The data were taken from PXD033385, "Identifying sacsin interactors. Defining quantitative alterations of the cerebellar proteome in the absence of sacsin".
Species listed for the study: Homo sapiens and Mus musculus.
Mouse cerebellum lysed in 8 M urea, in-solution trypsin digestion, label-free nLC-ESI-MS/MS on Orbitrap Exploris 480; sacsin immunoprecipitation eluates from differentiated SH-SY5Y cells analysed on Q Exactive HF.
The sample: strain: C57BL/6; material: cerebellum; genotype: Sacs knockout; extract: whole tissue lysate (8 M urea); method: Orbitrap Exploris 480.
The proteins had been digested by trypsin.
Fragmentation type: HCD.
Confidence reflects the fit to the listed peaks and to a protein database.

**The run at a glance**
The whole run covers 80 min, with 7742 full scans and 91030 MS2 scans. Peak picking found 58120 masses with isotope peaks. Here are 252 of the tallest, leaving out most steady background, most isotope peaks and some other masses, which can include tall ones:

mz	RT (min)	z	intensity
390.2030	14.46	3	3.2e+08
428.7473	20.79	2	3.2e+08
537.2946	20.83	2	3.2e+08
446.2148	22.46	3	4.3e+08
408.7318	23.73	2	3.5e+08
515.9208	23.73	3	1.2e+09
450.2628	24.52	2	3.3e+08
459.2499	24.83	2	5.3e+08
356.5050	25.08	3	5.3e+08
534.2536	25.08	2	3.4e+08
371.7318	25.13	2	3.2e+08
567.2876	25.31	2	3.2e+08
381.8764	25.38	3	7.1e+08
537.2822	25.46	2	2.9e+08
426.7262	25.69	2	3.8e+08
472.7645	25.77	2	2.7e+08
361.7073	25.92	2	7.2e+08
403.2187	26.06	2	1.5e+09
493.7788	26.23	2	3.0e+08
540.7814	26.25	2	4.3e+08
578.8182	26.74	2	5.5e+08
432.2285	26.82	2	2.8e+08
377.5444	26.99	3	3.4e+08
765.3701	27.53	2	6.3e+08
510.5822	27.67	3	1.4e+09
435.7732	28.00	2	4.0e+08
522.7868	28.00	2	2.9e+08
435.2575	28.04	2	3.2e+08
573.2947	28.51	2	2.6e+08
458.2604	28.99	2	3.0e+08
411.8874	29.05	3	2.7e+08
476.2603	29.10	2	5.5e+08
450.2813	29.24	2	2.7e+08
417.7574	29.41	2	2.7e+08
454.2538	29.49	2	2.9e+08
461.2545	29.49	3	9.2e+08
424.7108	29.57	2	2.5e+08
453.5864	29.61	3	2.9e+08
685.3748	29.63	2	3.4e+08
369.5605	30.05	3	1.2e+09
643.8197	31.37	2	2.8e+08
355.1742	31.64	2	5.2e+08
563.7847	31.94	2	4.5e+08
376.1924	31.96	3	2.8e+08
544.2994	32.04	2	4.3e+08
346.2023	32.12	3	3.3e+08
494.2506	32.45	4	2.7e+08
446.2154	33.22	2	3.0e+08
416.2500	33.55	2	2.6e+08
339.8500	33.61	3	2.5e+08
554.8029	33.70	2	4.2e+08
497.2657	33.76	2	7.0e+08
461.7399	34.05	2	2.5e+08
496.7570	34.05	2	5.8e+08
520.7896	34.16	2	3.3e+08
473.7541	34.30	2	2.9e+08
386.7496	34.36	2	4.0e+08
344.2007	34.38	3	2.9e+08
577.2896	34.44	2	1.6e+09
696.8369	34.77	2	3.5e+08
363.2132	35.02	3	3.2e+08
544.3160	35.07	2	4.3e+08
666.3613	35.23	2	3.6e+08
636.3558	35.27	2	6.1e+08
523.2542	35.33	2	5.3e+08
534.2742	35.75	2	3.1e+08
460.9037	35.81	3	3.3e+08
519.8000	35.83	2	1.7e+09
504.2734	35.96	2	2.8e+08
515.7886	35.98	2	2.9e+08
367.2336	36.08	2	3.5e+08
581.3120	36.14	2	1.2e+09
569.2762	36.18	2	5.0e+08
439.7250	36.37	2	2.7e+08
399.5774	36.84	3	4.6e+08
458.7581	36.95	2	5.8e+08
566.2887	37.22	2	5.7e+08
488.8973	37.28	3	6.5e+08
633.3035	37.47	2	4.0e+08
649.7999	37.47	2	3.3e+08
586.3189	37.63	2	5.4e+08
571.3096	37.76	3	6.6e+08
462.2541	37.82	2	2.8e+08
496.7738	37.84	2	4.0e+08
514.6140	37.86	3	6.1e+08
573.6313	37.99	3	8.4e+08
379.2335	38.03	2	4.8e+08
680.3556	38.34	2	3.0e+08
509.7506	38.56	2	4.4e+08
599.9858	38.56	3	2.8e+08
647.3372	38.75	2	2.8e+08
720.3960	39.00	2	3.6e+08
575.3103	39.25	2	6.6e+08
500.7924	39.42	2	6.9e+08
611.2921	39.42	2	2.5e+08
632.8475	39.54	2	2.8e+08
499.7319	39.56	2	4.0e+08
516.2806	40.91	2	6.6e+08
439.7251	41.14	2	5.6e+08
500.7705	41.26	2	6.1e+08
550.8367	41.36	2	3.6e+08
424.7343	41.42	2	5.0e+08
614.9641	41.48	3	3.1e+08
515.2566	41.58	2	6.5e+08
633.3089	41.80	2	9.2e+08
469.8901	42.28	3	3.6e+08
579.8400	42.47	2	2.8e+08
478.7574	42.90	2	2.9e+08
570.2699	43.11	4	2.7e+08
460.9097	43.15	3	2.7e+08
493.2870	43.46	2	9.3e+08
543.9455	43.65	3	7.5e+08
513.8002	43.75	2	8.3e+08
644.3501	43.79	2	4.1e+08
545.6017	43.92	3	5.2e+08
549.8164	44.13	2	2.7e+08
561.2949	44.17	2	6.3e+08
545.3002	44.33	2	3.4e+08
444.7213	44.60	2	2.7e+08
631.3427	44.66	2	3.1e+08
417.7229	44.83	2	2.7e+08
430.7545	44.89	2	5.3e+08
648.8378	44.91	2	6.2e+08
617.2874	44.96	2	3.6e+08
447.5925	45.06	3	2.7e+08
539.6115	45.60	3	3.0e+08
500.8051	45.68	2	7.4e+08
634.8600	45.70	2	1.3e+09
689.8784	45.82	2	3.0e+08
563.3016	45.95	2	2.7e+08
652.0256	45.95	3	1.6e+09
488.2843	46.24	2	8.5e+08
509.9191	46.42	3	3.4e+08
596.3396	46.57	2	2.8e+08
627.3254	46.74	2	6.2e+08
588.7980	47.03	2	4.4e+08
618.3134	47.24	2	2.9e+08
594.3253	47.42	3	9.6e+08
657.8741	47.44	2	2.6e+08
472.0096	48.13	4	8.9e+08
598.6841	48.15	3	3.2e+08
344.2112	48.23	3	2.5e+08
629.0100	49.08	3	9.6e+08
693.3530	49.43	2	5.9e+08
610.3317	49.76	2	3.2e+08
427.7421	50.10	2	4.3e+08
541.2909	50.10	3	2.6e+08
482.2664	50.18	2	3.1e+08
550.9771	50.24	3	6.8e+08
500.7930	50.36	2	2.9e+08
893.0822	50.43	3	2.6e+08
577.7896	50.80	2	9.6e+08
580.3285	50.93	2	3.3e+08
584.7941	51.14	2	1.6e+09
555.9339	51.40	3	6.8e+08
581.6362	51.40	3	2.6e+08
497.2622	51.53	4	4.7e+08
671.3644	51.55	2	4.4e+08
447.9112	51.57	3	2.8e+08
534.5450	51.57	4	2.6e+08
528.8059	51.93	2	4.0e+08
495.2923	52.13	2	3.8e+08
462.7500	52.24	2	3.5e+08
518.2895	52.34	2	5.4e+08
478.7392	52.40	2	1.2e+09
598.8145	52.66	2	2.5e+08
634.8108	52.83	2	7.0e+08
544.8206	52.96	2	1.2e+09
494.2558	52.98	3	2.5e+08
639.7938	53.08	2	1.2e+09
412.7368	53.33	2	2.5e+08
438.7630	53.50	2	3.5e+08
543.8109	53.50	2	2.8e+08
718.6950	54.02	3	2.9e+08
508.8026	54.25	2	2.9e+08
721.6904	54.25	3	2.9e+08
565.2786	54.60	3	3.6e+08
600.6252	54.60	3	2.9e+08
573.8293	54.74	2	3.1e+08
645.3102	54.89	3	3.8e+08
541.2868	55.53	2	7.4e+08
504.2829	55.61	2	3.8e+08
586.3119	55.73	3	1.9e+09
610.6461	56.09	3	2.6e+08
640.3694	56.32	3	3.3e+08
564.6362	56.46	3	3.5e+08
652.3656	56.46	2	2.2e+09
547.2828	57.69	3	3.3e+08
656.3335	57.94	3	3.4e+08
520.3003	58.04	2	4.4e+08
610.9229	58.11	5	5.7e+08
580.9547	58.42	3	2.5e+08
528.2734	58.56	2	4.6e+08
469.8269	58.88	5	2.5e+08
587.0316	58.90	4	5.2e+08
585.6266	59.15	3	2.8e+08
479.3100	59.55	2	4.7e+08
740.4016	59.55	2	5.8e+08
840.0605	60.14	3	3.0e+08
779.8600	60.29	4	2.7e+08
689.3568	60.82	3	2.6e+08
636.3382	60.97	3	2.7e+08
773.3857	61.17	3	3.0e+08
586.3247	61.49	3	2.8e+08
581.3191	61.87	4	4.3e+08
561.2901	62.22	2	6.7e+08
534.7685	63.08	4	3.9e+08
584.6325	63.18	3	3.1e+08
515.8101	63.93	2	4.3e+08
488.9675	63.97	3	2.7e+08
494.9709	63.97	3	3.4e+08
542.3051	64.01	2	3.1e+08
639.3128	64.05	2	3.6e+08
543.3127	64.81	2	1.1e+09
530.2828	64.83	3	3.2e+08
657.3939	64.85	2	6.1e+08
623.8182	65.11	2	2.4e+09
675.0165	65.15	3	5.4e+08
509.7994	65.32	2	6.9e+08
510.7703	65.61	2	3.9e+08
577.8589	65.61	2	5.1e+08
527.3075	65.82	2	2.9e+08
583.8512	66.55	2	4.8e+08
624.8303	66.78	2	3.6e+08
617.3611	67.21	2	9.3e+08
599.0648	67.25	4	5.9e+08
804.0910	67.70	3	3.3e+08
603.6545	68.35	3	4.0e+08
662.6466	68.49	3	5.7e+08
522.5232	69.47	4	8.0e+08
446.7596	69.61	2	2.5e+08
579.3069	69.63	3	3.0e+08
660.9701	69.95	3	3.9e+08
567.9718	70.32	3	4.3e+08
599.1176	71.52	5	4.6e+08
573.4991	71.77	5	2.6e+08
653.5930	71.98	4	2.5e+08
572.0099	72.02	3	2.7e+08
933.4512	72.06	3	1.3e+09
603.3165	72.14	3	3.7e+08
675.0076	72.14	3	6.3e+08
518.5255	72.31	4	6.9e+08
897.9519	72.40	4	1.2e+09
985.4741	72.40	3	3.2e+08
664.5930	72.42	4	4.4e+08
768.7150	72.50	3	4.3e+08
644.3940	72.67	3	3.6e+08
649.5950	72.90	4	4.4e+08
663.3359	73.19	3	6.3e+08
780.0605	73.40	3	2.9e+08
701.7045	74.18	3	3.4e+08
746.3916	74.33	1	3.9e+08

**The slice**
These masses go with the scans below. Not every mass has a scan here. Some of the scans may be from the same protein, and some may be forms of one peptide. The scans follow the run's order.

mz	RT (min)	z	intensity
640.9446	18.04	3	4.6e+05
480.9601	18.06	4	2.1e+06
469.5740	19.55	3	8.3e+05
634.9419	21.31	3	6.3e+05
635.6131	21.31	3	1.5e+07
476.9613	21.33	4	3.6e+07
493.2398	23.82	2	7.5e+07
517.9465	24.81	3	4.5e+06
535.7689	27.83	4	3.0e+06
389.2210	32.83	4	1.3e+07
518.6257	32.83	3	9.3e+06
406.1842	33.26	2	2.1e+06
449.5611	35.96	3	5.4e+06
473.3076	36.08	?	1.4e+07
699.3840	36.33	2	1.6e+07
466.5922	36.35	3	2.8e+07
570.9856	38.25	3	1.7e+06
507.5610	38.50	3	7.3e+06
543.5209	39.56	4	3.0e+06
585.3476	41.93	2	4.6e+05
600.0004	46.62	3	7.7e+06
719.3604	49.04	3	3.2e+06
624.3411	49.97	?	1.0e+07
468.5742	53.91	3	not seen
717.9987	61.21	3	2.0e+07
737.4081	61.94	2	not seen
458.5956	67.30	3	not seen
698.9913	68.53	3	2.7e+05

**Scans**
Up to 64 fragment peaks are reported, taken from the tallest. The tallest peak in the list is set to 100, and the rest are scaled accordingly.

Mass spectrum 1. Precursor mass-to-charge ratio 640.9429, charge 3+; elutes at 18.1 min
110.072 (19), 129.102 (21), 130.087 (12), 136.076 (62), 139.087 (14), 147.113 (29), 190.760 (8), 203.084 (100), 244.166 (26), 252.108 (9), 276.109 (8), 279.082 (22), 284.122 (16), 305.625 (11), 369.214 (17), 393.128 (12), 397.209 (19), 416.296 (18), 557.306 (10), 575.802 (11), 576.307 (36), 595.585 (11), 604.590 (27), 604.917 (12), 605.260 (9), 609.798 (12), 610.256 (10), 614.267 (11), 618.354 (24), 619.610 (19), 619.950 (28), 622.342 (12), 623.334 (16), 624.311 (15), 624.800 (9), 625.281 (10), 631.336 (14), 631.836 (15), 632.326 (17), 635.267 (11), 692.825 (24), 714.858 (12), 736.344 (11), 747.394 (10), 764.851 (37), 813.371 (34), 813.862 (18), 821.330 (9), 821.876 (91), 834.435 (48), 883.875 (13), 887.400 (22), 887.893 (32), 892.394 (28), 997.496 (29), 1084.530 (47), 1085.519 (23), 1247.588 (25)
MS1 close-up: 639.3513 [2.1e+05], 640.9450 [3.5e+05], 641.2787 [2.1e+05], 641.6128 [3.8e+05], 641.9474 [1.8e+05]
Matched peaks: y1 (147.11), y5 (618.35), y6 (747.39), y7 (834.44), y8 (997.50), y9 (1084.53), y10 (1247.59), y10^2 (624.31), y11^2 (692.83), y12^2 (736.34), y13^2 (764.85), y14^2 (821.88), y15^2 (887.40), b2 (279.08), b3 (393.13), y1-H2O (129.10), y1-NH3 (130.09), y14-NH3^2 (813.37), prec-CH4SO^3 (619.61), prec-NH3^3 (635.27), imm. H (110.07), imm. Y (136.08), prec-CH4SO^3+i (619.95)
Peptide candidates:
#1 M(+15.99)MNGSHYSYSESRVEK, 0.85
#2 MM(+15.99)NGSHYSYSESRVEK, 0.15
The peaks do not settle the modification site.
Protein: Parkinson disease protein 7 homolog (Park7, Q99LX0)

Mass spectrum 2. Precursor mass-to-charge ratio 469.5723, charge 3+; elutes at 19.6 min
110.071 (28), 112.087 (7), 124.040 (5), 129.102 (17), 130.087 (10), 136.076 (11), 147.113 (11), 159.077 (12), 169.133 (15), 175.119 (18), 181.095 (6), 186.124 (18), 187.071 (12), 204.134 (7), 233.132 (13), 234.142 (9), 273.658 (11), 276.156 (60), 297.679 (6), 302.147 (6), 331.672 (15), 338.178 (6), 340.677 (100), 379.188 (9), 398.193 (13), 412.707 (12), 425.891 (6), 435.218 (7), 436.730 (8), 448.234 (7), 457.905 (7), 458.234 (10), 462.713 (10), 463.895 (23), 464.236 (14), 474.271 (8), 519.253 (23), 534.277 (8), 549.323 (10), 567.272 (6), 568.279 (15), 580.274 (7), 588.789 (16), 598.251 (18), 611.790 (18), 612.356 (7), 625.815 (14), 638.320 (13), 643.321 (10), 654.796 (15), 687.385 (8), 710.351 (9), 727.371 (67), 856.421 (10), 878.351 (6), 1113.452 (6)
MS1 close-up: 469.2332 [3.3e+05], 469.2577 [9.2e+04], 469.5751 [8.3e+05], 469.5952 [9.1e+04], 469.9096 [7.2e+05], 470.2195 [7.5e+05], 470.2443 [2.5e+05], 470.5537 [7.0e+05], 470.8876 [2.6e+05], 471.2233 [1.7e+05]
Matched peaks: y1 (175.12), y2 (338.18), y4^2 (276.16), y5^2 (340.68), y6^2 (398.19), y7^2 (462.71), y8^2 (519.25), b5 (612.36), b6 (727.37), b7 (856.42), y4-NH3 (534.28), y5-H2O^2 (331.67), y9-NH3^2 (588.79), y10-NH3^2 (638.32), b6-NH3 (710.35), a2 (186.12), prec-NH3^3 (463.90), int. EG-CO (159.08), int. EG (187.07), imm. R-NH3 (112.09), imm. Y (136.08)
Peptide candidates:
#1 NVRLEDEGRYR, 0.90
Protein: Hyaluronan and proteoglycan link protein 2 (Hapln2, Q9ESM3)

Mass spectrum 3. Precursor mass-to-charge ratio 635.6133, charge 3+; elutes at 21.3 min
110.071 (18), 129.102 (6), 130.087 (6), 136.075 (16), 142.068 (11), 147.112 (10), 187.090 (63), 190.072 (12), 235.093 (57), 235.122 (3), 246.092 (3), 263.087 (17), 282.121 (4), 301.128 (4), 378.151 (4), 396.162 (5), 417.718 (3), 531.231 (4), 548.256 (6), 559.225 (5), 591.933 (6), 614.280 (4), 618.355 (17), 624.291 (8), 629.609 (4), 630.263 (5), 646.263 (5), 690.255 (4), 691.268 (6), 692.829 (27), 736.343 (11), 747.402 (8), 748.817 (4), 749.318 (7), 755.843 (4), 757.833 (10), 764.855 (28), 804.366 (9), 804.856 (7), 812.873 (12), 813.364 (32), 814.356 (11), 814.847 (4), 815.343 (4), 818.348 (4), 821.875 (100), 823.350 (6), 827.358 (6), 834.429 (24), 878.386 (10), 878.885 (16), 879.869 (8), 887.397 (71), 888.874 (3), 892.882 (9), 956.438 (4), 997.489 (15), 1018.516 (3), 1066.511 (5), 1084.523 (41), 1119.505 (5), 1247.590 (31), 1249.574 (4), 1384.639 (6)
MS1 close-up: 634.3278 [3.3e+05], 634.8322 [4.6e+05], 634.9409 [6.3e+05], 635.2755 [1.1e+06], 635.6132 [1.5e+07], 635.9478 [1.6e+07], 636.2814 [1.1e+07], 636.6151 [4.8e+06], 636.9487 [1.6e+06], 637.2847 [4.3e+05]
Against scan 1, the neutral mass is about 15.99 Da lighter. Recurring here: scan 1's y8, y9, y10, y11^2, y12^2, y13^2, y14^2 and y15^2. Moved by the same mass: that scan's b2 to 263.09.
Matched peaks: y1 (147.11), y5 (618.36), y6 (747.40), y7 (834.43), y7^2 (417.72), y8 (997.49), y9 (1084.52), y10 (1247.59), y10^2 (624.29), y11 (1384.64), y11^2 (692.83), y12^2 (736.34), y13^2 (764.86), y14^2 (821.88), y14^3 (548.26), y15^2 (887.40), y15^3 (591.93), b2 (263.09), b14^2 (815.34), b15^2 (879.87), y1-H2O (129.10), y1-NH3 (130.09), y9-H2O (1066.51), y13-H2O^2 (755.84), y14-H2O^2 (812.87), y14-NH3^2 (813.36), y15-H2O^2 (878.39), y15-NH3^2 (878.89), a2 (235.09), prec-H2O^3 (629.61), int. MN (246.09), int. GSH (282.12), int. HY (301.13), int. NGSH (396.16), imm. H (110.07), imm. Y (136.08)
Peptide candidates:
#1 MMNGSHYSYSESRVEK, 0.99
Protein: Parkinson disease protein 7 homolog (Park7, Q99LX0)

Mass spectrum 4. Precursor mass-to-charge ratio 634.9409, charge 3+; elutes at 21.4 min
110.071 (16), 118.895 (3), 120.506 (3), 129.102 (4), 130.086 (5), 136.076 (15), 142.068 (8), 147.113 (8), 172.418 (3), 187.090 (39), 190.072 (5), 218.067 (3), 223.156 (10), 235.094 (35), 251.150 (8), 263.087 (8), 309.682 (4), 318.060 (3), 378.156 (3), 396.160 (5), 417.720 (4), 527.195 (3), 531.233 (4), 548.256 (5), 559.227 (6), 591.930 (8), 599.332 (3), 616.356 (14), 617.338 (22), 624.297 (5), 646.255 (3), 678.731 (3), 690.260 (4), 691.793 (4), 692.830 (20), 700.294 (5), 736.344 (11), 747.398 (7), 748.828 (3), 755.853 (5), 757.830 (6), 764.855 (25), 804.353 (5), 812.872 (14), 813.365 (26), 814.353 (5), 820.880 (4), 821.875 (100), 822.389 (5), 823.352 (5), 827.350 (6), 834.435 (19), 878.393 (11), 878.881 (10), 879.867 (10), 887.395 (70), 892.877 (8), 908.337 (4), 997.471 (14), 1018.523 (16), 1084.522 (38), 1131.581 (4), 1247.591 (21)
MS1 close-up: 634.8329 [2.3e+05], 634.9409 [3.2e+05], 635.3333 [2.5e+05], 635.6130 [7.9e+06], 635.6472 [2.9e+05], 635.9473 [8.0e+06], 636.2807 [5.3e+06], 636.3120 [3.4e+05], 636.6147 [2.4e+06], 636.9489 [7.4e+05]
Matched peaks: no assignments
Peptide candidates: no peptide assigned

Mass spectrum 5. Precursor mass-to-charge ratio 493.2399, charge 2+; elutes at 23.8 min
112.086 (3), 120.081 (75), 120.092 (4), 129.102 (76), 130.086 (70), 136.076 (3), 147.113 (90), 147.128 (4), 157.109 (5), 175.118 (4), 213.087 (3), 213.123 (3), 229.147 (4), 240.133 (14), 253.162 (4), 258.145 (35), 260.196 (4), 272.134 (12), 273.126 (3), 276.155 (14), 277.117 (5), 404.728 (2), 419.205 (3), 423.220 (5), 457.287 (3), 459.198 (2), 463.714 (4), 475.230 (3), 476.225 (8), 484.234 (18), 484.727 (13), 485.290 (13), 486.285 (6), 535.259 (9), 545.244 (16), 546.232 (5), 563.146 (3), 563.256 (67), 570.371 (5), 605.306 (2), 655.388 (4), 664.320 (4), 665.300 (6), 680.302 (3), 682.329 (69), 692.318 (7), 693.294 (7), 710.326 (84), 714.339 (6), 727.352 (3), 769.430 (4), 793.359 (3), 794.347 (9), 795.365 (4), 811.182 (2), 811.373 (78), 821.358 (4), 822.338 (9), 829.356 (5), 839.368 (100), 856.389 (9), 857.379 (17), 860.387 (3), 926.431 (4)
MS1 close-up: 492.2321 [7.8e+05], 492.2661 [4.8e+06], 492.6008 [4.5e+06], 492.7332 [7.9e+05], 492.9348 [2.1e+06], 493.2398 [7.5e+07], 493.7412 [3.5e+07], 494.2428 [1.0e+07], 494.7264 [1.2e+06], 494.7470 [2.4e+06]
Matched peaks: y1 (147.11), y2 (276.16), y3 (423.22), y6 (714.34), b2 (272.13), b3 (419.21), b4 (476.23), b5 (563.26), b6 (710.33), b7 (839.37), y1-H2O (129.10), y1-NH3 (130.09), y2-H2O (258.15), b4-NH3 (459.20), b5-H2O (545.24), b5-NH3 (546.23), b5-H2O^2 (273.13), b6-H2O (692.32), b6-NH3 (693.29), b7-H2O (821.36), b7-NH3 (822.34), a5 (535.26), a6 (682.33), a7 (811.37), prec-H2O^2 (484.23), prec-NH3^2 (484.73), int. FE (277.12), imm. R-NH3 (112.09), imm. F (120.08)
Peptide candidates:
#1 RDFGSFEK, 0.99
Protein: Superoxide dismutase [Mn], mitochondrial (Sod2, P09671)

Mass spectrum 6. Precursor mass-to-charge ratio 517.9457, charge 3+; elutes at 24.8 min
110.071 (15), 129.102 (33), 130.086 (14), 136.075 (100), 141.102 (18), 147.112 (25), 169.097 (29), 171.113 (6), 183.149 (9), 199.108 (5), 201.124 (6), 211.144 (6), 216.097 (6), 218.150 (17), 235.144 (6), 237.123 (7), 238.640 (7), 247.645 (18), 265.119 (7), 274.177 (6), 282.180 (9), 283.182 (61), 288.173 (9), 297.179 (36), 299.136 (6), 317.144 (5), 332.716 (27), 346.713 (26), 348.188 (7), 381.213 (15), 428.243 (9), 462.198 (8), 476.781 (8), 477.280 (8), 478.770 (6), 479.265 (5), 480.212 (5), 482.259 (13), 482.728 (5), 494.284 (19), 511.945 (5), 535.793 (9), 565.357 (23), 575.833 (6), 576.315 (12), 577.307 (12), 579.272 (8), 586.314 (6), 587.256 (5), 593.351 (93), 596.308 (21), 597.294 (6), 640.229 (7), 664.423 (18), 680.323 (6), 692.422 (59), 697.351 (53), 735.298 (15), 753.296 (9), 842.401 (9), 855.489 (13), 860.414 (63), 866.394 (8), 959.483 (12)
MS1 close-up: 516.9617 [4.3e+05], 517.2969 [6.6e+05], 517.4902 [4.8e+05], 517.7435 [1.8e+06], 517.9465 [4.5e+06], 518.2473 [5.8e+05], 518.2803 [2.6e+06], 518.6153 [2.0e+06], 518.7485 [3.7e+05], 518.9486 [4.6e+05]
Matched peaks: y1 (147.11), y2 (218.15), y3 (381.21), y4 (482.26), y5 (596.31), y6 (697.35), y7 (860.41), y8 (959.48), b4 (494.28), b4^2 (247.65), b5 (593.35), b5^2 (297.18), b6 (692.42), b6^2 (346.71), b7 (855.49), b7^2 (428.24), b8^2 (478.77), b9^2 (535.79), b10^2 (586.31), y1-H2O (129.10), y1-NH3 (130.09), y2-NH3 (201.12), y5-NH3 (579.27), y6-NH3 (680.32), y7-H2O (842.40), b4-H2O^2 (238.64), b5-H2O^2 (288.17), b10-H2O^2 (577.31), a5 (565.36), a6 (664.42), prec-H2O^3 (511.95), int. TN (216.10), int. YT-CO (237.12), int. YT (265.12), int. TNT-H2O (299.14), int. TNT (317.14), int. YTNT (480.21), imm. H (110.07), imm. Y (136.08)
Peptide candidates:
#1 HRLSVVYTNTYAK, 0.99
Protein: Disintegrin and metalloproteinase domain-containing protein 22 (Adam22, Q9R1V6)

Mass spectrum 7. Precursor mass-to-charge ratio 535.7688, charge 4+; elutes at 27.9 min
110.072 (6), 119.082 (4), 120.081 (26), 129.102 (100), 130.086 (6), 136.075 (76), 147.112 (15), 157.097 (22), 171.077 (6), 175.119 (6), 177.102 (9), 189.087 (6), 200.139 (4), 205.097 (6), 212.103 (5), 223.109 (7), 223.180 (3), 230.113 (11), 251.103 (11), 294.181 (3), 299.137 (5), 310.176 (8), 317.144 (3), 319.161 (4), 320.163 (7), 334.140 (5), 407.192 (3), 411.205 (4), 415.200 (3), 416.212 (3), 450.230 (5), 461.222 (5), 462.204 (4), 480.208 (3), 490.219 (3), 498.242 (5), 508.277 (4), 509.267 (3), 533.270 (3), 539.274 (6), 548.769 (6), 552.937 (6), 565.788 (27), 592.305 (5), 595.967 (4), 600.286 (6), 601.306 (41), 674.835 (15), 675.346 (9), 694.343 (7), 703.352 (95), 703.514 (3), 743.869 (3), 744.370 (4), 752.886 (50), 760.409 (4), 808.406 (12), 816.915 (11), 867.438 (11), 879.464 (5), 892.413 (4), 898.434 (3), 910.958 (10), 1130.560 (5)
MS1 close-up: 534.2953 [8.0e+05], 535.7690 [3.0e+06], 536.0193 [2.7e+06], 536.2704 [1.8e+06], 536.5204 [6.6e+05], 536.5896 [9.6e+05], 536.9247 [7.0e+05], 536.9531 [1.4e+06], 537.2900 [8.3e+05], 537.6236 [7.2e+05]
Matched peaks: y1 (147.11), y2 (310.18), y4 (508.28), y7 (879.46), y10 (1130.56), y10^2 (565.79), y11^2 (601.31), y12^2 (674.84), y12^3 (450.23), y13^2 (703.35), y14^2 (752.89), y15^2 (816.92), y16^2 (867.44), y17^2 (910.96), b2 (157.10), b3 (320.16), b4 (407.19), y1-NH3 (130.09), y6-H2O (760.41), y11-H2O^2 (592.31), y13-H2O^2 (694.34), y14-NH3^2 (744.37), y15-NH3^2 (808.41), a2 (129.10), int. ST-H2O (171.08), int. GF-CO (177.10), int. ST (189.09), int. GF (205.10), int. NP (212.10), int. YS-CO (223.11), int. TQ (230.11), int. YS (251.10), int. STQ-H2O (299.14), int. STQ (317.14), int. STQV (416.21), int. YSTQ (480.21), imm. H (110.07), imm. F (120.08), imm. Y (136.08)
Peptide candidates:
#1 GVYSTQVGFAGGHTRNPTYK, 0.99
Protein: Mitochondrial peptide methionine sulfoxide reductase (Msra, Q9D6Y7)

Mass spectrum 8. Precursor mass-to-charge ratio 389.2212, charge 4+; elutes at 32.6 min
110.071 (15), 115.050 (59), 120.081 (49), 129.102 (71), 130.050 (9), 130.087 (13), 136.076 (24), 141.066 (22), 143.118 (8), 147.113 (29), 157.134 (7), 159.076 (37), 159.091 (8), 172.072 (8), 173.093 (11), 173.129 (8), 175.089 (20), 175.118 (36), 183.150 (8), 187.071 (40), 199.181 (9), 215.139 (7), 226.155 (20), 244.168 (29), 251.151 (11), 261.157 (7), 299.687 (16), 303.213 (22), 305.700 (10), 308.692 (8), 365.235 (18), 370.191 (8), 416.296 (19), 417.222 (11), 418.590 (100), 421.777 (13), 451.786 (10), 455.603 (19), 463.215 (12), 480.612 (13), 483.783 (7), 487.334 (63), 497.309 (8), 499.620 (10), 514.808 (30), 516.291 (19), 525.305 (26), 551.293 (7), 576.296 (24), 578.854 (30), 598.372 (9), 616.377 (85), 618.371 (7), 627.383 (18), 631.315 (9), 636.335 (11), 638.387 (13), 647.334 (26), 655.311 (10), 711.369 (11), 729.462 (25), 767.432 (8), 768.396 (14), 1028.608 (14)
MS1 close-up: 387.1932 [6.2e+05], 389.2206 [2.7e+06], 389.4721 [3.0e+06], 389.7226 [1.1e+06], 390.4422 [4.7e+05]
Matched peaks: y1 (175.12), y2 (303.21), y3 (416.30), y4 (487.33), y4^2 (244.17), y5 (616.38), y5^2 (308.69), y6 (729.46), y6^2 (365.24), y7^2 (421.78), y9 (1028.61), y9^2 (514.81), y10^2 (578.85), y11^2 (627.38), y11^3 (418.59), y13^3 (480.61), y14^3 (499.62), b2 (115.05), b3 (172.07), y5-H2O (598.37), y5-H2O^2 (299.69), y11-H2O^2 (618.37), int. GE-CO (159.08), int. GE (187.07), int. PK (226.16), int. PKGEL (525.31), int. PKGELL (638.39)
Peptide candidates:
#1 GGGEPKGELLEAIKR, 0.99
Protein: Superoxide dismutase [Mn], mitochondrial (Sod2, P09671)

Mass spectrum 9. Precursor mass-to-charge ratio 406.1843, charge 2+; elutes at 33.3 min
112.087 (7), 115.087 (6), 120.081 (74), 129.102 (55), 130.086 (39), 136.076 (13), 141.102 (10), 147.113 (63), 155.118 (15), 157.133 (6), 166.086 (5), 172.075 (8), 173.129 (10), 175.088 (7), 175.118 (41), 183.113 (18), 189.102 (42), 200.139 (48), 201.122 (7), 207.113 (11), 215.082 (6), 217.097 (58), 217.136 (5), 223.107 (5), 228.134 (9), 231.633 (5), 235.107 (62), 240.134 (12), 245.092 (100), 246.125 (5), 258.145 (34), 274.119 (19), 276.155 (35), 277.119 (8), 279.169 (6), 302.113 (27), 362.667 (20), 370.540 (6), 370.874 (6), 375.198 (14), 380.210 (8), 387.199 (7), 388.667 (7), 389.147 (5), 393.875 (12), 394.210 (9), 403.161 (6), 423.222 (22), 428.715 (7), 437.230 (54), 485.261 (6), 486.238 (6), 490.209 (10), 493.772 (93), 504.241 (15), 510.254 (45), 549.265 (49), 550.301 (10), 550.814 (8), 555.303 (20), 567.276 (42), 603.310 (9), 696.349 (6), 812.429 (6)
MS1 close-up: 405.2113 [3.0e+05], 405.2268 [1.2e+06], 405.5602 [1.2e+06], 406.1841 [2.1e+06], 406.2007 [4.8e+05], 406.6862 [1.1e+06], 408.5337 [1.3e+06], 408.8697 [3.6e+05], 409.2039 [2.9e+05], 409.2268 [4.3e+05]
Against scan 5, this peptide measures about 174.11 Da lighter. The peaks in common include that scan's y1, y2 and y3. Shifted by that mass: that scan's b3 to 245.09 (b2 here), b4 to 302.11 (b3 here), b5 to 389.15 (b4 here).
Matched peaks: y1 (147.11), y2 (276.16), y3 (423.22), y4 (510.25), y5 (567.28), b2 (245.09), b3 (302.11), b4 (389.15), y1-H2O (129.10), y1-NH3 (130.09), y2-H2O (258.15), y5-H2O (549.27), a2 (217.10), a3 (274.12), int. SF-CO (207.11), int. SF (235.11), int. FE (277.12), imm. F (120.08)
Peptide candidates:
#1 D(-18.01)FGSFEK, 0.90
Protein: Superoxide dismutase [Mn], mitochondrial (Sod2, P09671)

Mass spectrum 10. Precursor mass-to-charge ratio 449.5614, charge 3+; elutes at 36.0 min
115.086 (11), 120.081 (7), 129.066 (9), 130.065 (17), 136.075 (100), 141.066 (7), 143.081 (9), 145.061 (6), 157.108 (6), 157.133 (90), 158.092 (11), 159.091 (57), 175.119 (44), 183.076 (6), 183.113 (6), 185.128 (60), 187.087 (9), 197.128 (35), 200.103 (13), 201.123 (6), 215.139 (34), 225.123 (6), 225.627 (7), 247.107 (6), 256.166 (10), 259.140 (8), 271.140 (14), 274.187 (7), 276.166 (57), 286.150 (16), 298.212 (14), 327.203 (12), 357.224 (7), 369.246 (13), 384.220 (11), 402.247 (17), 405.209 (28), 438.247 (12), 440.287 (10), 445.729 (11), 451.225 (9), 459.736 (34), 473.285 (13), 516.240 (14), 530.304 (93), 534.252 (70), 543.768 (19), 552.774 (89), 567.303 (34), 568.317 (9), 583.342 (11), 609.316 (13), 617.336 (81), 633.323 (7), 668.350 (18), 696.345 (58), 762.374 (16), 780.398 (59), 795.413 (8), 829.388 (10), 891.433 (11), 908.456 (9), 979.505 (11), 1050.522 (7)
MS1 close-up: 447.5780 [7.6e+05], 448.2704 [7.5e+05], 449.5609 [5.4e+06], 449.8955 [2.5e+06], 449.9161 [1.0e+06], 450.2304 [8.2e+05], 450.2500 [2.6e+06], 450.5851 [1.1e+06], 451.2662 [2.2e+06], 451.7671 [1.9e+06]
Matched peaks: y1 (175.12), y2 (276.17), y3 (405.21), y4 (534.25), y5 (633.32), y7^2 (459.74), y8^2 (552.77), y9^2 (609.32), y1-H2O (157.11), y1-NH3 (158.09), y2-NH3 (259.14), y4-H2O (516.24), y7-NH3^2 (451.23), y8-H2O^2 (543.77), b2-H2O (225.12), b4-H2O (567.30), b5-H2O (696.35), b6-H2O (795.41), a2 (215.14), int. RE (286.15), imm. W (159.09)
Peptide candidates:
#1 ELWREVEETR, 0.99
Protein: Myosin-14 (Myh14, Q6URW6)
Apparently also in the isolation window: ALIAAQYSGAQVR/3 at m/z 449.92, with b2 (185.13), y2 (274.19), b3 (298.21), b4 (369.25), y3 (402.25), b5 (440.29), y4 (473.29), y5 (530.30), y6 (617.34), y7 (780.40), y8 (908.46)

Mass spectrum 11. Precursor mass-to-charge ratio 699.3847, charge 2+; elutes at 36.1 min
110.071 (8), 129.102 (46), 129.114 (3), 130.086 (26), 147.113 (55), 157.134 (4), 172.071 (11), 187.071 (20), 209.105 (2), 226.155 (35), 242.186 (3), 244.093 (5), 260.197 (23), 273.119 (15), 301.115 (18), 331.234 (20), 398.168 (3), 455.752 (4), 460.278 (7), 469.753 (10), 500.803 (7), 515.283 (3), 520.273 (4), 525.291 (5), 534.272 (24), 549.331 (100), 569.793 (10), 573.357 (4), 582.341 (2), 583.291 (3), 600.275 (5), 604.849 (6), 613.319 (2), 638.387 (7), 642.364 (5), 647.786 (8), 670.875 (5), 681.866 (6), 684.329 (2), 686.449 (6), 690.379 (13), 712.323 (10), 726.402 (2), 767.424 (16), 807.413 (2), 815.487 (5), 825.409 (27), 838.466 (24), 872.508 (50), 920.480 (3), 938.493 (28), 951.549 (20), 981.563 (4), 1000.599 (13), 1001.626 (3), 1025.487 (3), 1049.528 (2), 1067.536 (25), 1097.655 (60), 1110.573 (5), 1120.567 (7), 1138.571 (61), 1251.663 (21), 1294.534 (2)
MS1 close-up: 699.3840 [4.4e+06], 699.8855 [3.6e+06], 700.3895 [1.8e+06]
Against scan 8, the neutral mass is about 156.10 Da lighter. The peaks in common include that scan's b3. Moved by the same mass: that scan's y2 to 147.11 (y1 here), y3 to 260.20 (y2 here), y4 to 331.23 (y3 here), y5 to 460.28 (y4 here), y6 to 573.36 (y5 here).
Matched peaks: y1 (147.11), y2 (260.20), y3 (331.23), y4 (460.28), y5 (573.36), y6 (686.45), y7 (815.49), y8 (872.51), y9 (1000.60), y9^2 (500.80), y10 (1097.66), y10^2 (549.33), y12^2 (642.36), y13^2 (670.88), b3 (172.07), b4 (301.12), b5 (398.17), b8 (712.32), b9 (825.41), b10 (938.49), b10^2 (469.75), b11 (1067.54), b11^2 (534.27), b12 (1138.57), b12^2 (569.79), b13 (1251.66), y1-H2O (129.10), y1-NH3 (130.09), y2-H2O (242.19), y11-H2O^2 (604.85), b10-H2O (920.48), b11-H2O (1049.53), b12-H2O (1120.57), a4 (273.12), a8 (684.33), a12 (1110.57), prec-H2O^2 (690.38), int. GE (187.07), int. PK (226.16), int. GGE (244.09), int. PKGELL (638.39)
Peptide candidates:
#1 GGGEPKGELLEAIK, 0.99
Protein: Superoxide dismutase [Mn], mitochondrial (Sod2, P09671)

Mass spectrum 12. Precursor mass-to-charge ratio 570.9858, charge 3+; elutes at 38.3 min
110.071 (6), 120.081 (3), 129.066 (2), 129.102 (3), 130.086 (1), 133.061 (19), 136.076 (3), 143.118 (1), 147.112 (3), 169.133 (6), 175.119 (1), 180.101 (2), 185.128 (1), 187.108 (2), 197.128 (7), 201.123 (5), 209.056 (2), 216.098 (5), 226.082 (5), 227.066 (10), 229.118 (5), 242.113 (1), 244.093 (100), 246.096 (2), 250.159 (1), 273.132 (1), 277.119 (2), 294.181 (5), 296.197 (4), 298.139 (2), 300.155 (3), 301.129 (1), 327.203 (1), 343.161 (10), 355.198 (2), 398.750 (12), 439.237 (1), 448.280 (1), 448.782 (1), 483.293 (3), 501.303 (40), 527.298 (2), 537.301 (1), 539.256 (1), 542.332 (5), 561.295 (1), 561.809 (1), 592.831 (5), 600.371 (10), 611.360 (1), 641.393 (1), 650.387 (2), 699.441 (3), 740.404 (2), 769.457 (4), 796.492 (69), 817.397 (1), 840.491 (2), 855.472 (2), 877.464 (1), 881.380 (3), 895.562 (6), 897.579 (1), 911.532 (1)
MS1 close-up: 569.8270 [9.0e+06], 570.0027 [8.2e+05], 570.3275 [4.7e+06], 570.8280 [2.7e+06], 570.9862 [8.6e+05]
Matched peaks: y1 (175.12), y5 (611.36), y6 (740.40), y7 (877.46), y7^2 (439.24), y10^2 (592.83), b2 (301.13), b4 (527.30), a2 (273.13), imm. H (110.07), imm. Y (136.08)
Peptide candidates:
#1 HYLLPPIHEVIHSR, 0.60
Protein: Hyaluronan and proteoglycan link protein 2 (Hapln2, Q9ESM3), if the peptide is right

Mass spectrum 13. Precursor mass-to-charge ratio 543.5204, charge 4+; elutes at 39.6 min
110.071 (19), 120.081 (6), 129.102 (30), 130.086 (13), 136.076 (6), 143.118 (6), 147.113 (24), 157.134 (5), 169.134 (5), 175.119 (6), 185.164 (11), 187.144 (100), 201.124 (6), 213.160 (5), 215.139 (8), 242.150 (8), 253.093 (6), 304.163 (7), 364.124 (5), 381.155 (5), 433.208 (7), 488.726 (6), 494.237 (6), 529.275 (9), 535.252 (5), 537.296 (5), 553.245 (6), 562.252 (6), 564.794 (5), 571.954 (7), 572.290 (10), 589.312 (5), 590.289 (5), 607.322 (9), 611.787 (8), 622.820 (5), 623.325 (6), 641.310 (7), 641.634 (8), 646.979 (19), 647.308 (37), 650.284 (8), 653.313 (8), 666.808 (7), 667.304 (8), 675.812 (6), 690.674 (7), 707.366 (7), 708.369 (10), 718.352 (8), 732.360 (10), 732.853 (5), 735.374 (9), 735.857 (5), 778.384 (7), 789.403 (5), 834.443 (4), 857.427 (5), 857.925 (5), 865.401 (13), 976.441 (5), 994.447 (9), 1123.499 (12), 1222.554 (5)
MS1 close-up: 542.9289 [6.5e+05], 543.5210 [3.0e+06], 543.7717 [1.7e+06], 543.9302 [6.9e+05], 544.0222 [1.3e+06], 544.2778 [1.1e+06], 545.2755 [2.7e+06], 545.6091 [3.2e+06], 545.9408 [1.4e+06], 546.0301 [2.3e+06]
Matched peaks: y1 (147.11), y4 (535.25), y5 (650.28), y6 (778.38), y7 (865.40), y7^2 (433.21), y8 (994.45), y9 (1123.50), y9^2 (562.25), y10 (1222.55), y10^2 (611.79), y11^2 (675.81), y12^2 (732.36), y14^2 (857.43), y14^3 (571.95), y17^3 (690.67), b2 (215.14), b6 (708.37), b10^2 (589.31), y1-H2O (129.10), y1-NH3 (130.09), y8-H2O (976.44), y8-H2O^2 (488.73), y9-H2O^2 (553.25), y11-H2O^2 (666.81), y11-NH3^2 (667.30), a2 (187.14), int. IQ (242.15), int. DH (253.09), int. QDH (381.16), int. IQDH (494.24), imm. H (110.07), y14^3+i (572.29), y14^2+i (857.93)
Peptide candidates:
#1 TIQDHLLQVEESKDQMEK, 0.99
Protein: Nucleoprotein TPR (Tpr, F6ZDS4)

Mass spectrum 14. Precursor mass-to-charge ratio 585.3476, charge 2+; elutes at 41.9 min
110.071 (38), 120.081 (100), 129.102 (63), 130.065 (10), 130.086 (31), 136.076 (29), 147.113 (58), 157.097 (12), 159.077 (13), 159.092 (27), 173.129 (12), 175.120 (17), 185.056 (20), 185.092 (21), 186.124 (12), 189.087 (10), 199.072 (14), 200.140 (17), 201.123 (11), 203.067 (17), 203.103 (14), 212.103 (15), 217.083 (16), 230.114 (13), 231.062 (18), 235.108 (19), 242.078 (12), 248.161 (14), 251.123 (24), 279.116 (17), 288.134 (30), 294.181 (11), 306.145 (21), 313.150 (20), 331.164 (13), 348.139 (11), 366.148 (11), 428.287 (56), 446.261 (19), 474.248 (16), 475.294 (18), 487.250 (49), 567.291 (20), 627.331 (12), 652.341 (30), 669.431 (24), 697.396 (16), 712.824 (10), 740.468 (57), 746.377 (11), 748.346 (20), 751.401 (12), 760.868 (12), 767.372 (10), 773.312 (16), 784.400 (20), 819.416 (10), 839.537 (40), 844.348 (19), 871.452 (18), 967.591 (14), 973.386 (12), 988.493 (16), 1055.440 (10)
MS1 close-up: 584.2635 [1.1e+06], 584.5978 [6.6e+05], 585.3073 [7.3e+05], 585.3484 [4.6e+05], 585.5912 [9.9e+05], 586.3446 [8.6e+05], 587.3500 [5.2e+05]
Matched peaks: y1 (147.11), y4 (428.29), y6 (669.43), y7 (740.47), y8 (839.54), y9 (967.59), b2 (203.10), b3 (331.16), y1-H2O (129.10), y1-NH3 (130.09), b2-H2O (185.09), b3-H2O (313.15)
Peptide candidates:
#1 TTQVALQPALK, 0.99
Protein: Superoxide dismutase [Mn], mitochondrial (Sod2, P09671)

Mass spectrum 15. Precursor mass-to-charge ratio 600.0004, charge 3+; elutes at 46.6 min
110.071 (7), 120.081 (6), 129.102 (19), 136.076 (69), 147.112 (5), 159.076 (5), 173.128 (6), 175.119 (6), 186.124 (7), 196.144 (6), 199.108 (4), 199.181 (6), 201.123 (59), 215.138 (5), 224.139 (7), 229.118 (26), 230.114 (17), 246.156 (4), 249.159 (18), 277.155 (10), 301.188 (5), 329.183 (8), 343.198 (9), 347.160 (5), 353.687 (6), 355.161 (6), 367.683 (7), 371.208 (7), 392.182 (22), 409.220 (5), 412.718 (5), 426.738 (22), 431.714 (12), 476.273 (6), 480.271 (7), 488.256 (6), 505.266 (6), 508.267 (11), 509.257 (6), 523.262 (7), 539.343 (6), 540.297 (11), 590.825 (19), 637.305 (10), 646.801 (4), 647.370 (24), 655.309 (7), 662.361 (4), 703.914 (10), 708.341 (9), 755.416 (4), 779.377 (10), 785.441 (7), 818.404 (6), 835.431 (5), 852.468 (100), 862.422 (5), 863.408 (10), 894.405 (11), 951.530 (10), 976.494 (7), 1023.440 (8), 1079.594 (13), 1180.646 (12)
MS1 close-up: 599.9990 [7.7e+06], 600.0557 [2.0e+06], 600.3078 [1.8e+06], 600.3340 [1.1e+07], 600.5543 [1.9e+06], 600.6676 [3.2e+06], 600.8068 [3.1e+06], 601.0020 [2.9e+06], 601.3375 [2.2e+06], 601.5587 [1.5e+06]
Matched peaks: y1 (147.11), y4 (539.34), y6 (755.42), y7 (852.47), y7^2 (426.74), y8 (951.53), y8^2 (476.27), y10 (1079.59), y10^2 (540.30), y11 (1180.65), y11^2 (590.83), y12^2 (647.37), y13^2 (703.91), y14^2 (785.44), b2 (229.12), b3 (392.18), b4 (505.27), y1-H2O (129.10), a2 (201.12), int. TG (159.08), int. LT (215.14), int. TGA (230.11), int. LY-CO (249.16), int. LY (277.16), int. TGAV (329.18), int. LTGA (343.20), imm. H (110.07), imm. Y (136.08)
Peptide candidates:
#1 DLYILTGAVPSEHRVK, 0.99
Protein: Endonuclease domain-containing 1 protein (Endod1, Q8C522)

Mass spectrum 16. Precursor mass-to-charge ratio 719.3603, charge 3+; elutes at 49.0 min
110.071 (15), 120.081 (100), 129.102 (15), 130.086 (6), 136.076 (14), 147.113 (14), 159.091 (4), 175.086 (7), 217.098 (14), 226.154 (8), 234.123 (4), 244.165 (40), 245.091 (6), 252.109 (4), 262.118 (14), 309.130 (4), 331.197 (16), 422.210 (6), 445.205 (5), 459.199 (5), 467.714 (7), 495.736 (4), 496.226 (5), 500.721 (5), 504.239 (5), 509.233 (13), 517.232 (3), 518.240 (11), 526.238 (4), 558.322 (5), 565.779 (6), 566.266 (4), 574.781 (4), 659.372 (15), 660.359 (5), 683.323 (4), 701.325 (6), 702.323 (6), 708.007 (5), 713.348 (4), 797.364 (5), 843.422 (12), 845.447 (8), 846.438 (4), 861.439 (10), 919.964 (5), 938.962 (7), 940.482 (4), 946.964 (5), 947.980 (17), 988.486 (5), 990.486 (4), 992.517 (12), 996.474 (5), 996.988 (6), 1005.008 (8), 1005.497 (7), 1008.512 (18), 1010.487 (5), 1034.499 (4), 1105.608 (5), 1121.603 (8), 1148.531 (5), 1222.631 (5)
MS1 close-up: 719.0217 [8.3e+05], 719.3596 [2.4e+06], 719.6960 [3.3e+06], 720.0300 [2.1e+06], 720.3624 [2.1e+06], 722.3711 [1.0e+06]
Matched peaks: y1 (147.11), y2 (244.17), y3 (331.20), y5 (558.32), y6 (659.37), y7 (861.44), y8 (1008.51), y9 (1121.60), y10 (1222.63), y17^2 (947.98), y18^2 (1005.01), b2 (262.12), b7 (683.32), b8 (797.36), b9^2 (467.71), b10^2 (518.24), b11^2 (574.78), b18^2 (1005.50), y1-H2O (129.10), y1-NH3 (130.09), y2-H2O (226.15), y7-H2O (843.42), y8-H2O (990.49), y17-H2O^2 (938.96), b2-NH3 (245.09), b9-NH3^2 (459.20), b10-H2O^2 (509.23), b11-H2O^2 (565.78), b11-NH3^2 (566.27), b18-H2O^2 (996.47), a2 (234.12), prec-H2O^3 (713.35), int. NH (252.11), int. GGGH (309.13), int. GHIN (422.21), imm. H (110.07), imm. F (120.08), imm. W (159.09)
Peptide candidates:
#1 FNGGGHINHTIFW(+15.99)TNLSPK, 0.75
Protein: Superoxide dismutase [Mn], mitochondrial (Sod2, P09671), if the peptide is right

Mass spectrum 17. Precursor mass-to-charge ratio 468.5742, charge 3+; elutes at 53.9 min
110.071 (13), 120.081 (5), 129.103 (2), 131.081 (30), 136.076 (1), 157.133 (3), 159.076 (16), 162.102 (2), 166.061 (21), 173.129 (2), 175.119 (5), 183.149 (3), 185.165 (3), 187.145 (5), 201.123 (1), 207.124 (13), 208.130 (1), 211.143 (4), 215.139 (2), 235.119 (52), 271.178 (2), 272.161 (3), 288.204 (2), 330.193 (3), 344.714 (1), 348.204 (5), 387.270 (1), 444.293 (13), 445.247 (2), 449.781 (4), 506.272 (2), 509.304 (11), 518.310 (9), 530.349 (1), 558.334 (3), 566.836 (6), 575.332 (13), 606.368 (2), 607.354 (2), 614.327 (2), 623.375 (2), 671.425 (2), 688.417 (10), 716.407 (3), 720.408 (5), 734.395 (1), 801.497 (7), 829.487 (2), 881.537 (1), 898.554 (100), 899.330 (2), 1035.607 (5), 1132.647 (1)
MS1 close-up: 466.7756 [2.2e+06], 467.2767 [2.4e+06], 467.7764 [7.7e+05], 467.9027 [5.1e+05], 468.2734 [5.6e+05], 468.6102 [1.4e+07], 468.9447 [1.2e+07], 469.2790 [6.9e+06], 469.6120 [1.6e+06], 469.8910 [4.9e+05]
Matched peaks: no assignments
Peptide candidates: unidentified
Seems to contain ions of: SAIPHPLIMGVIR/3 at m/z 468.61, with b2 (159.08), y1 (175.12), b3 (272.16), y2 (288.20), y3 (387.27), y4 (444.29), b5 (506.27), y5 (575.33), y6 (688.42), b7 (716.41), y7 (801.50), b8 (829.49), y8 (898.55), y9 (1035.61)

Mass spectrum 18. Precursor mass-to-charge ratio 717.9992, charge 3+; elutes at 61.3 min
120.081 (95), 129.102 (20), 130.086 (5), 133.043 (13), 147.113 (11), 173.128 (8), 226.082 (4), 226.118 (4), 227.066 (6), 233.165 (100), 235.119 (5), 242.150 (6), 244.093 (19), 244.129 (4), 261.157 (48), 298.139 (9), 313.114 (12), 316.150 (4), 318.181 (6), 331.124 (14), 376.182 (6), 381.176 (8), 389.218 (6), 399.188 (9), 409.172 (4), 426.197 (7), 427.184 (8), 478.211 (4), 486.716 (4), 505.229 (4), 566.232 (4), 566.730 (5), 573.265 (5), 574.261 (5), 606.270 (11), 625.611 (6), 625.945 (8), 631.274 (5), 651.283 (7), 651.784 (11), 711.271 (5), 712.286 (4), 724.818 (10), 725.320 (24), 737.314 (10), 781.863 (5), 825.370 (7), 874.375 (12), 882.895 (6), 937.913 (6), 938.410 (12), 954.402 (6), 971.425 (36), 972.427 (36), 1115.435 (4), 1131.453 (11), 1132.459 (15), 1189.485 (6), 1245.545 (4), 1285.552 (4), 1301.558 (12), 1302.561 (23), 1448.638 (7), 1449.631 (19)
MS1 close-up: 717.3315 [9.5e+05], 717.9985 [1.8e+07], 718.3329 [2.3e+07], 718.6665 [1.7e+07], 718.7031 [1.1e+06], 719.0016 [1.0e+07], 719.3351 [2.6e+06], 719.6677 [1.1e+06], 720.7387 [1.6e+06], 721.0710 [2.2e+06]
Matched peaks: y1 (147.11), y3 (376.18), y4 (505.23), y5 (606.27), y6 (737.31), y7 (874.38), y8 (971.43), y9 (1131.45), y9^2 (566.23), y11 (1301.56), y11^2 (651.28), y12 (1448.64), y12^2 (724.82), b2 (261.16), b3 (389.22), y1-H2O (129.10), y1-NH3 (130.09), y2-NH3 (244.13), y8-NH3 (954.40), b5-H2O (573.27), b16-NH3^2 (937.91), a2 (233.17), int. PH (235.12), int. IQ (242.15), int. QD (244.09), int. DSI-H2O (298.14), int. QDS-H2O (313.11), int. DSI (316.15), int. IFG (318.18), int. QDS (331.12), int. FGLC(+57.02) (478.21), int. PHMTED (711.27), imm. F (120.08), imm. C(cam) (133.04), y9^2+i (566.73), y11^2+i (651.78), b16-NH3^2+i (938.41), y8+i (972.43), y9+i (1132.46)
Peptide candidates:
#1 FIQDSIFGLC(+57.02)PHMTEDNK, 0.99
Protein: Protein disulfide-isomerase A3 (Pdia3, P27773)

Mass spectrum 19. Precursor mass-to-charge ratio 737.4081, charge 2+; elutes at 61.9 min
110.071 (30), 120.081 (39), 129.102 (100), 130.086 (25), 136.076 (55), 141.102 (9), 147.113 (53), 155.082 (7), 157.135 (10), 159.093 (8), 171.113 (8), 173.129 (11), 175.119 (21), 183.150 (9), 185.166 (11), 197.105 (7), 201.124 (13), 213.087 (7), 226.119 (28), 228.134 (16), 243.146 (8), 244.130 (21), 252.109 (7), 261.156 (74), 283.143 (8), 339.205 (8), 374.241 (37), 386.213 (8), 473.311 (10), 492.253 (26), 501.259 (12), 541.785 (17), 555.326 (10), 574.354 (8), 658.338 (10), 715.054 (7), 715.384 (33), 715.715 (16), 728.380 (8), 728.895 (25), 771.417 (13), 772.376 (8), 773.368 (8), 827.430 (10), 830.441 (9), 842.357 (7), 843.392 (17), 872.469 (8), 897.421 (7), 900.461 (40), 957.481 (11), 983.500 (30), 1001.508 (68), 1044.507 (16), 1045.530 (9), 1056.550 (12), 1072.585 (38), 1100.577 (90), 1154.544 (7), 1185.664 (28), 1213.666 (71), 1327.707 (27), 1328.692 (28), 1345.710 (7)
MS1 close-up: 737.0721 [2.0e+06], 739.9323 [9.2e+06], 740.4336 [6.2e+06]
Matched peaks: y1 (147.11), y2 (261.16), y3 (374.24), y4 (473.31), y5 (574.35), b5 (555.33), b6 (658.34), b7 (771.42), b7^2 (386.21), b8 (900.46), b9 (1001.51), b9^2 (501.26), b10 (1100.58), b11 (1213.67), b12 (1327.71), y1-H2O (129.10), y1-NH3 (130.09), y2-H2O (243.15), y2-NH3 (244.13), b2-NH3 (197.11), b9-H2O (983.50), b9-H2O^2 (492.25), b10-H2O^2 (541.79), a8 (872.47), a10 (1072.59), a11 (1185.66), prec-NH3^2 (728.90), int. TV-CO (173.13), int. TV (201.12), int. LN (228.13)
Peptide candidates:
#1 GRLVECLETVLNK, 0.98
Protein: AP-2 complex subunit alpha-1 (Ap2a1, P17426)

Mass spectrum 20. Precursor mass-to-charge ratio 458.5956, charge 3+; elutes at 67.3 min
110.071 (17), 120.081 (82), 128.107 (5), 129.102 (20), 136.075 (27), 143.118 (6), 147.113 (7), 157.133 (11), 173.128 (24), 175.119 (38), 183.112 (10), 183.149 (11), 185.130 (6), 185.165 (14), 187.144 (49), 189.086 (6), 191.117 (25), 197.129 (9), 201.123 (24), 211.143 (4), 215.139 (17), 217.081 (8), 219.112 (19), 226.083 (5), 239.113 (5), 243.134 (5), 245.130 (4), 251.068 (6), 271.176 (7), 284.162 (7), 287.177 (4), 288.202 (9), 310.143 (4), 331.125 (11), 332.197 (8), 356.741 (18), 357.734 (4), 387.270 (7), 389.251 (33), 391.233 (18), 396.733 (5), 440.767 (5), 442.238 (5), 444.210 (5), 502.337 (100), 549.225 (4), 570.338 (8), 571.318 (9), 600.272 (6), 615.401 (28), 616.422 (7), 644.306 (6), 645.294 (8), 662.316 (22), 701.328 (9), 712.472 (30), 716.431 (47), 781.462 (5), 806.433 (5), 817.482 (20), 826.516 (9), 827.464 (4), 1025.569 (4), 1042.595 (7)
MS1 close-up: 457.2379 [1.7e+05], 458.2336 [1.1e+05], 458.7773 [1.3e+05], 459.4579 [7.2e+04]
Matched peaks: y1 (175.12), y2 (288.20), y3 (389.25), y4 (502.34), y6 (712.47), y6^2 (356.74), y7 (826.52), y9 (1042.60), b2 (219.11), b3 (332.20), b6 (662.32), y2-NH3 (271.18), y9-NH3 (1025.57), b6-H2O (644.31), b6-NH3 (645.29), a2 (191.12), int. AI-CO (157.13), int. IS-CO (173.13), int. IS-H2O (183.11), int. PL-CO (183.15), int. AI (185.13), int. IT-CO (187.14), int. SE-CO (189.09), int. IT-H2O (197.13), int. IS (201.12), int. PL (211.14), int. IT (215.14), int. SE (217.08), int. SEN (331.13), int. ISEN (444.21), imm. F (120.08)
Peptide candidates:
#1 FAISENPLITLR, 0.99
Protein: Disintegrin and metalloproteinase domain-containing protein 22 (Adam22, Q9R1V6)

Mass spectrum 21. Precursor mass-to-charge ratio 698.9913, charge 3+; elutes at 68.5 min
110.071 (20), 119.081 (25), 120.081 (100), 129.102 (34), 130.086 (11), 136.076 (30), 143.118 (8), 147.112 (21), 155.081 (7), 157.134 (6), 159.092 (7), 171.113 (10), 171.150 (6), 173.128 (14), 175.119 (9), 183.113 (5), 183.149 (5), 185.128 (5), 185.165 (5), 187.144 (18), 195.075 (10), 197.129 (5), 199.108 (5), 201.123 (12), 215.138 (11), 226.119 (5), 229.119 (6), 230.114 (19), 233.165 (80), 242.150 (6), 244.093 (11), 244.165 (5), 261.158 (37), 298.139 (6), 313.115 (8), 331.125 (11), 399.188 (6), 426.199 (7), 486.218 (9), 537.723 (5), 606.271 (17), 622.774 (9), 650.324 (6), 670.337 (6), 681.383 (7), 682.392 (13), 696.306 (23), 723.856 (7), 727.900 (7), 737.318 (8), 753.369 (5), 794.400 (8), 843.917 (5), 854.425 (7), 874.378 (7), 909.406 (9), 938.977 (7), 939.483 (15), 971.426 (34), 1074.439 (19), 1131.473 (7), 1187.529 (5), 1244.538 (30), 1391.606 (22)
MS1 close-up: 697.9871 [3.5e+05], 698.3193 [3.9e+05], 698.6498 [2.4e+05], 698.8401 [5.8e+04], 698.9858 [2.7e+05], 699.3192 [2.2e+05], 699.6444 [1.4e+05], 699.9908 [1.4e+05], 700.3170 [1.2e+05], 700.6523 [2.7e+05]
Compared with scan 18, this peptide measures about 57.02 Da lighter. Recurring here: scan 18's b2, y1, y5, y6, y7 and y8. Moved by the same mass, divided by the ion's charge: scan 18's y9 to 1074.44, y9^2 to 537.72, y11 to 1244.54, y11^2 to 622.77, y12 to 1391.61.
Matched peaks: y1 (147.11), y5 (606.27), y6 (737.32), y7 (874.38), y8 (971.43), y8^2 (486.22), y9 (1074.44), y9^2 (537.72), y10 (1187.53), y11 (1244.54), y11^2 (622.77), y12 (1391.61), y12^2 (696.31), b2 (261.16), y1-H2O (129.10), y1-NH3 (130.09), b16-NH3^2 (909.41), a2 (233.17), int. GL-CO (143.12), int. GL (171.11), int. SI-CO (173.13), int. SI-H2O (183.11), int. SI (201.12), int. IQ (242.15), int. QD (244.09), int. QDS-H2O (313.12), int. QDS (331.13), imm. H (110.07), imm. F (120.08)
Peptide candidates:
#1 FIQDSIFGLCPHMTEDNK, 0.99
Protein: Protein disulfide-isomerase A3 (Pdia3, P27773)

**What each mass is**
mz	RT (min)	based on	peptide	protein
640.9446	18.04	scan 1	M(+15.99)MNGSHYSYSESRVEK (site uncertain)	Park7
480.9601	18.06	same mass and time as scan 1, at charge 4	M(+15.99)MNGSHYSYSESRVEK (site uncertain)	Park7
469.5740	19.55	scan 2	NVRLEDEGRYR	Hapln2
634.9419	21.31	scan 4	unknown	-
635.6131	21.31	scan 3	MMNGSHYSYSESRVEK	Park7
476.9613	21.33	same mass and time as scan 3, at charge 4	MMNGSHYSYSESRVEK	Park7
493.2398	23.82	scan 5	RDFGSFEK	Sod2
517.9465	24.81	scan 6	HRLSVVYTNTYAK	Adam22
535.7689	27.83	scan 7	GVYSTQVGFAGGHTRNPTYK	Msra
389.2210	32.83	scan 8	GGGEPKGELLEAIKR	Sod2
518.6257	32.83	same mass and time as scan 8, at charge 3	GGGEPKGELLEAIKR	Sod2
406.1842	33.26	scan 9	D(-18.01)FGSFEK	Sod2
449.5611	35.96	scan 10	ELWREVEETR	Myh14
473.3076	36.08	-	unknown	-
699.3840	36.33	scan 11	GGGEPKGELLEAIK	Sod2
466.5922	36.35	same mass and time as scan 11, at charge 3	GGGEPKGELLEAIK	Sod2
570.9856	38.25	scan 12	HYLLPPIHEVIHSR (uncertain)	Hapln2, if the peptide is right
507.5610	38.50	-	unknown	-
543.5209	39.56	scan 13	TIQDHLLQVEESKDQMEK	Tpr
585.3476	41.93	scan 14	TTQVALQPALK	Sod2
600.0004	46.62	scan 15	DLYILTGAVPSEHRVK	Endod1
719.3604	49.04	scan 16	FNGGGHINHTIFW(+15.99)TNLSPK (uncertain)	Sod2, if the peptide is right
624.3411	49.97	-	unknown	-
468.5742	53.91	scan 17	unknown	-
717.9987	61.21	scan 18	FIQDSIFGLC(+57.02)PHMTEDNK	Pdia3
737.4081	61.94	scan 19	GRLVECLETVLNK	Ap2a1
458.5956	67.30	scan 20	FAISENPLITLR	Adam22
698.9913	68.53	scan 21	FIQDSIFGLCPHMTEDNK	Pdia3

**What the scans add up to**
- Scans 5, 8, 9, 11 and 14: 5 peptides of Superoxide dismutase [Mn], mitochondrial (Sod2, P09671). These scans cover residues 79-89 and 109-130 of its 222 residues. Scan 16 may belong here too.
- Scans 6 and 20: 2 peptides of Disintegrin and metalloproteinase domain-containing protein 22 (Adam22, Q9R1V6). These scans cover residues 253-265 and 297-308 of its 904 residues.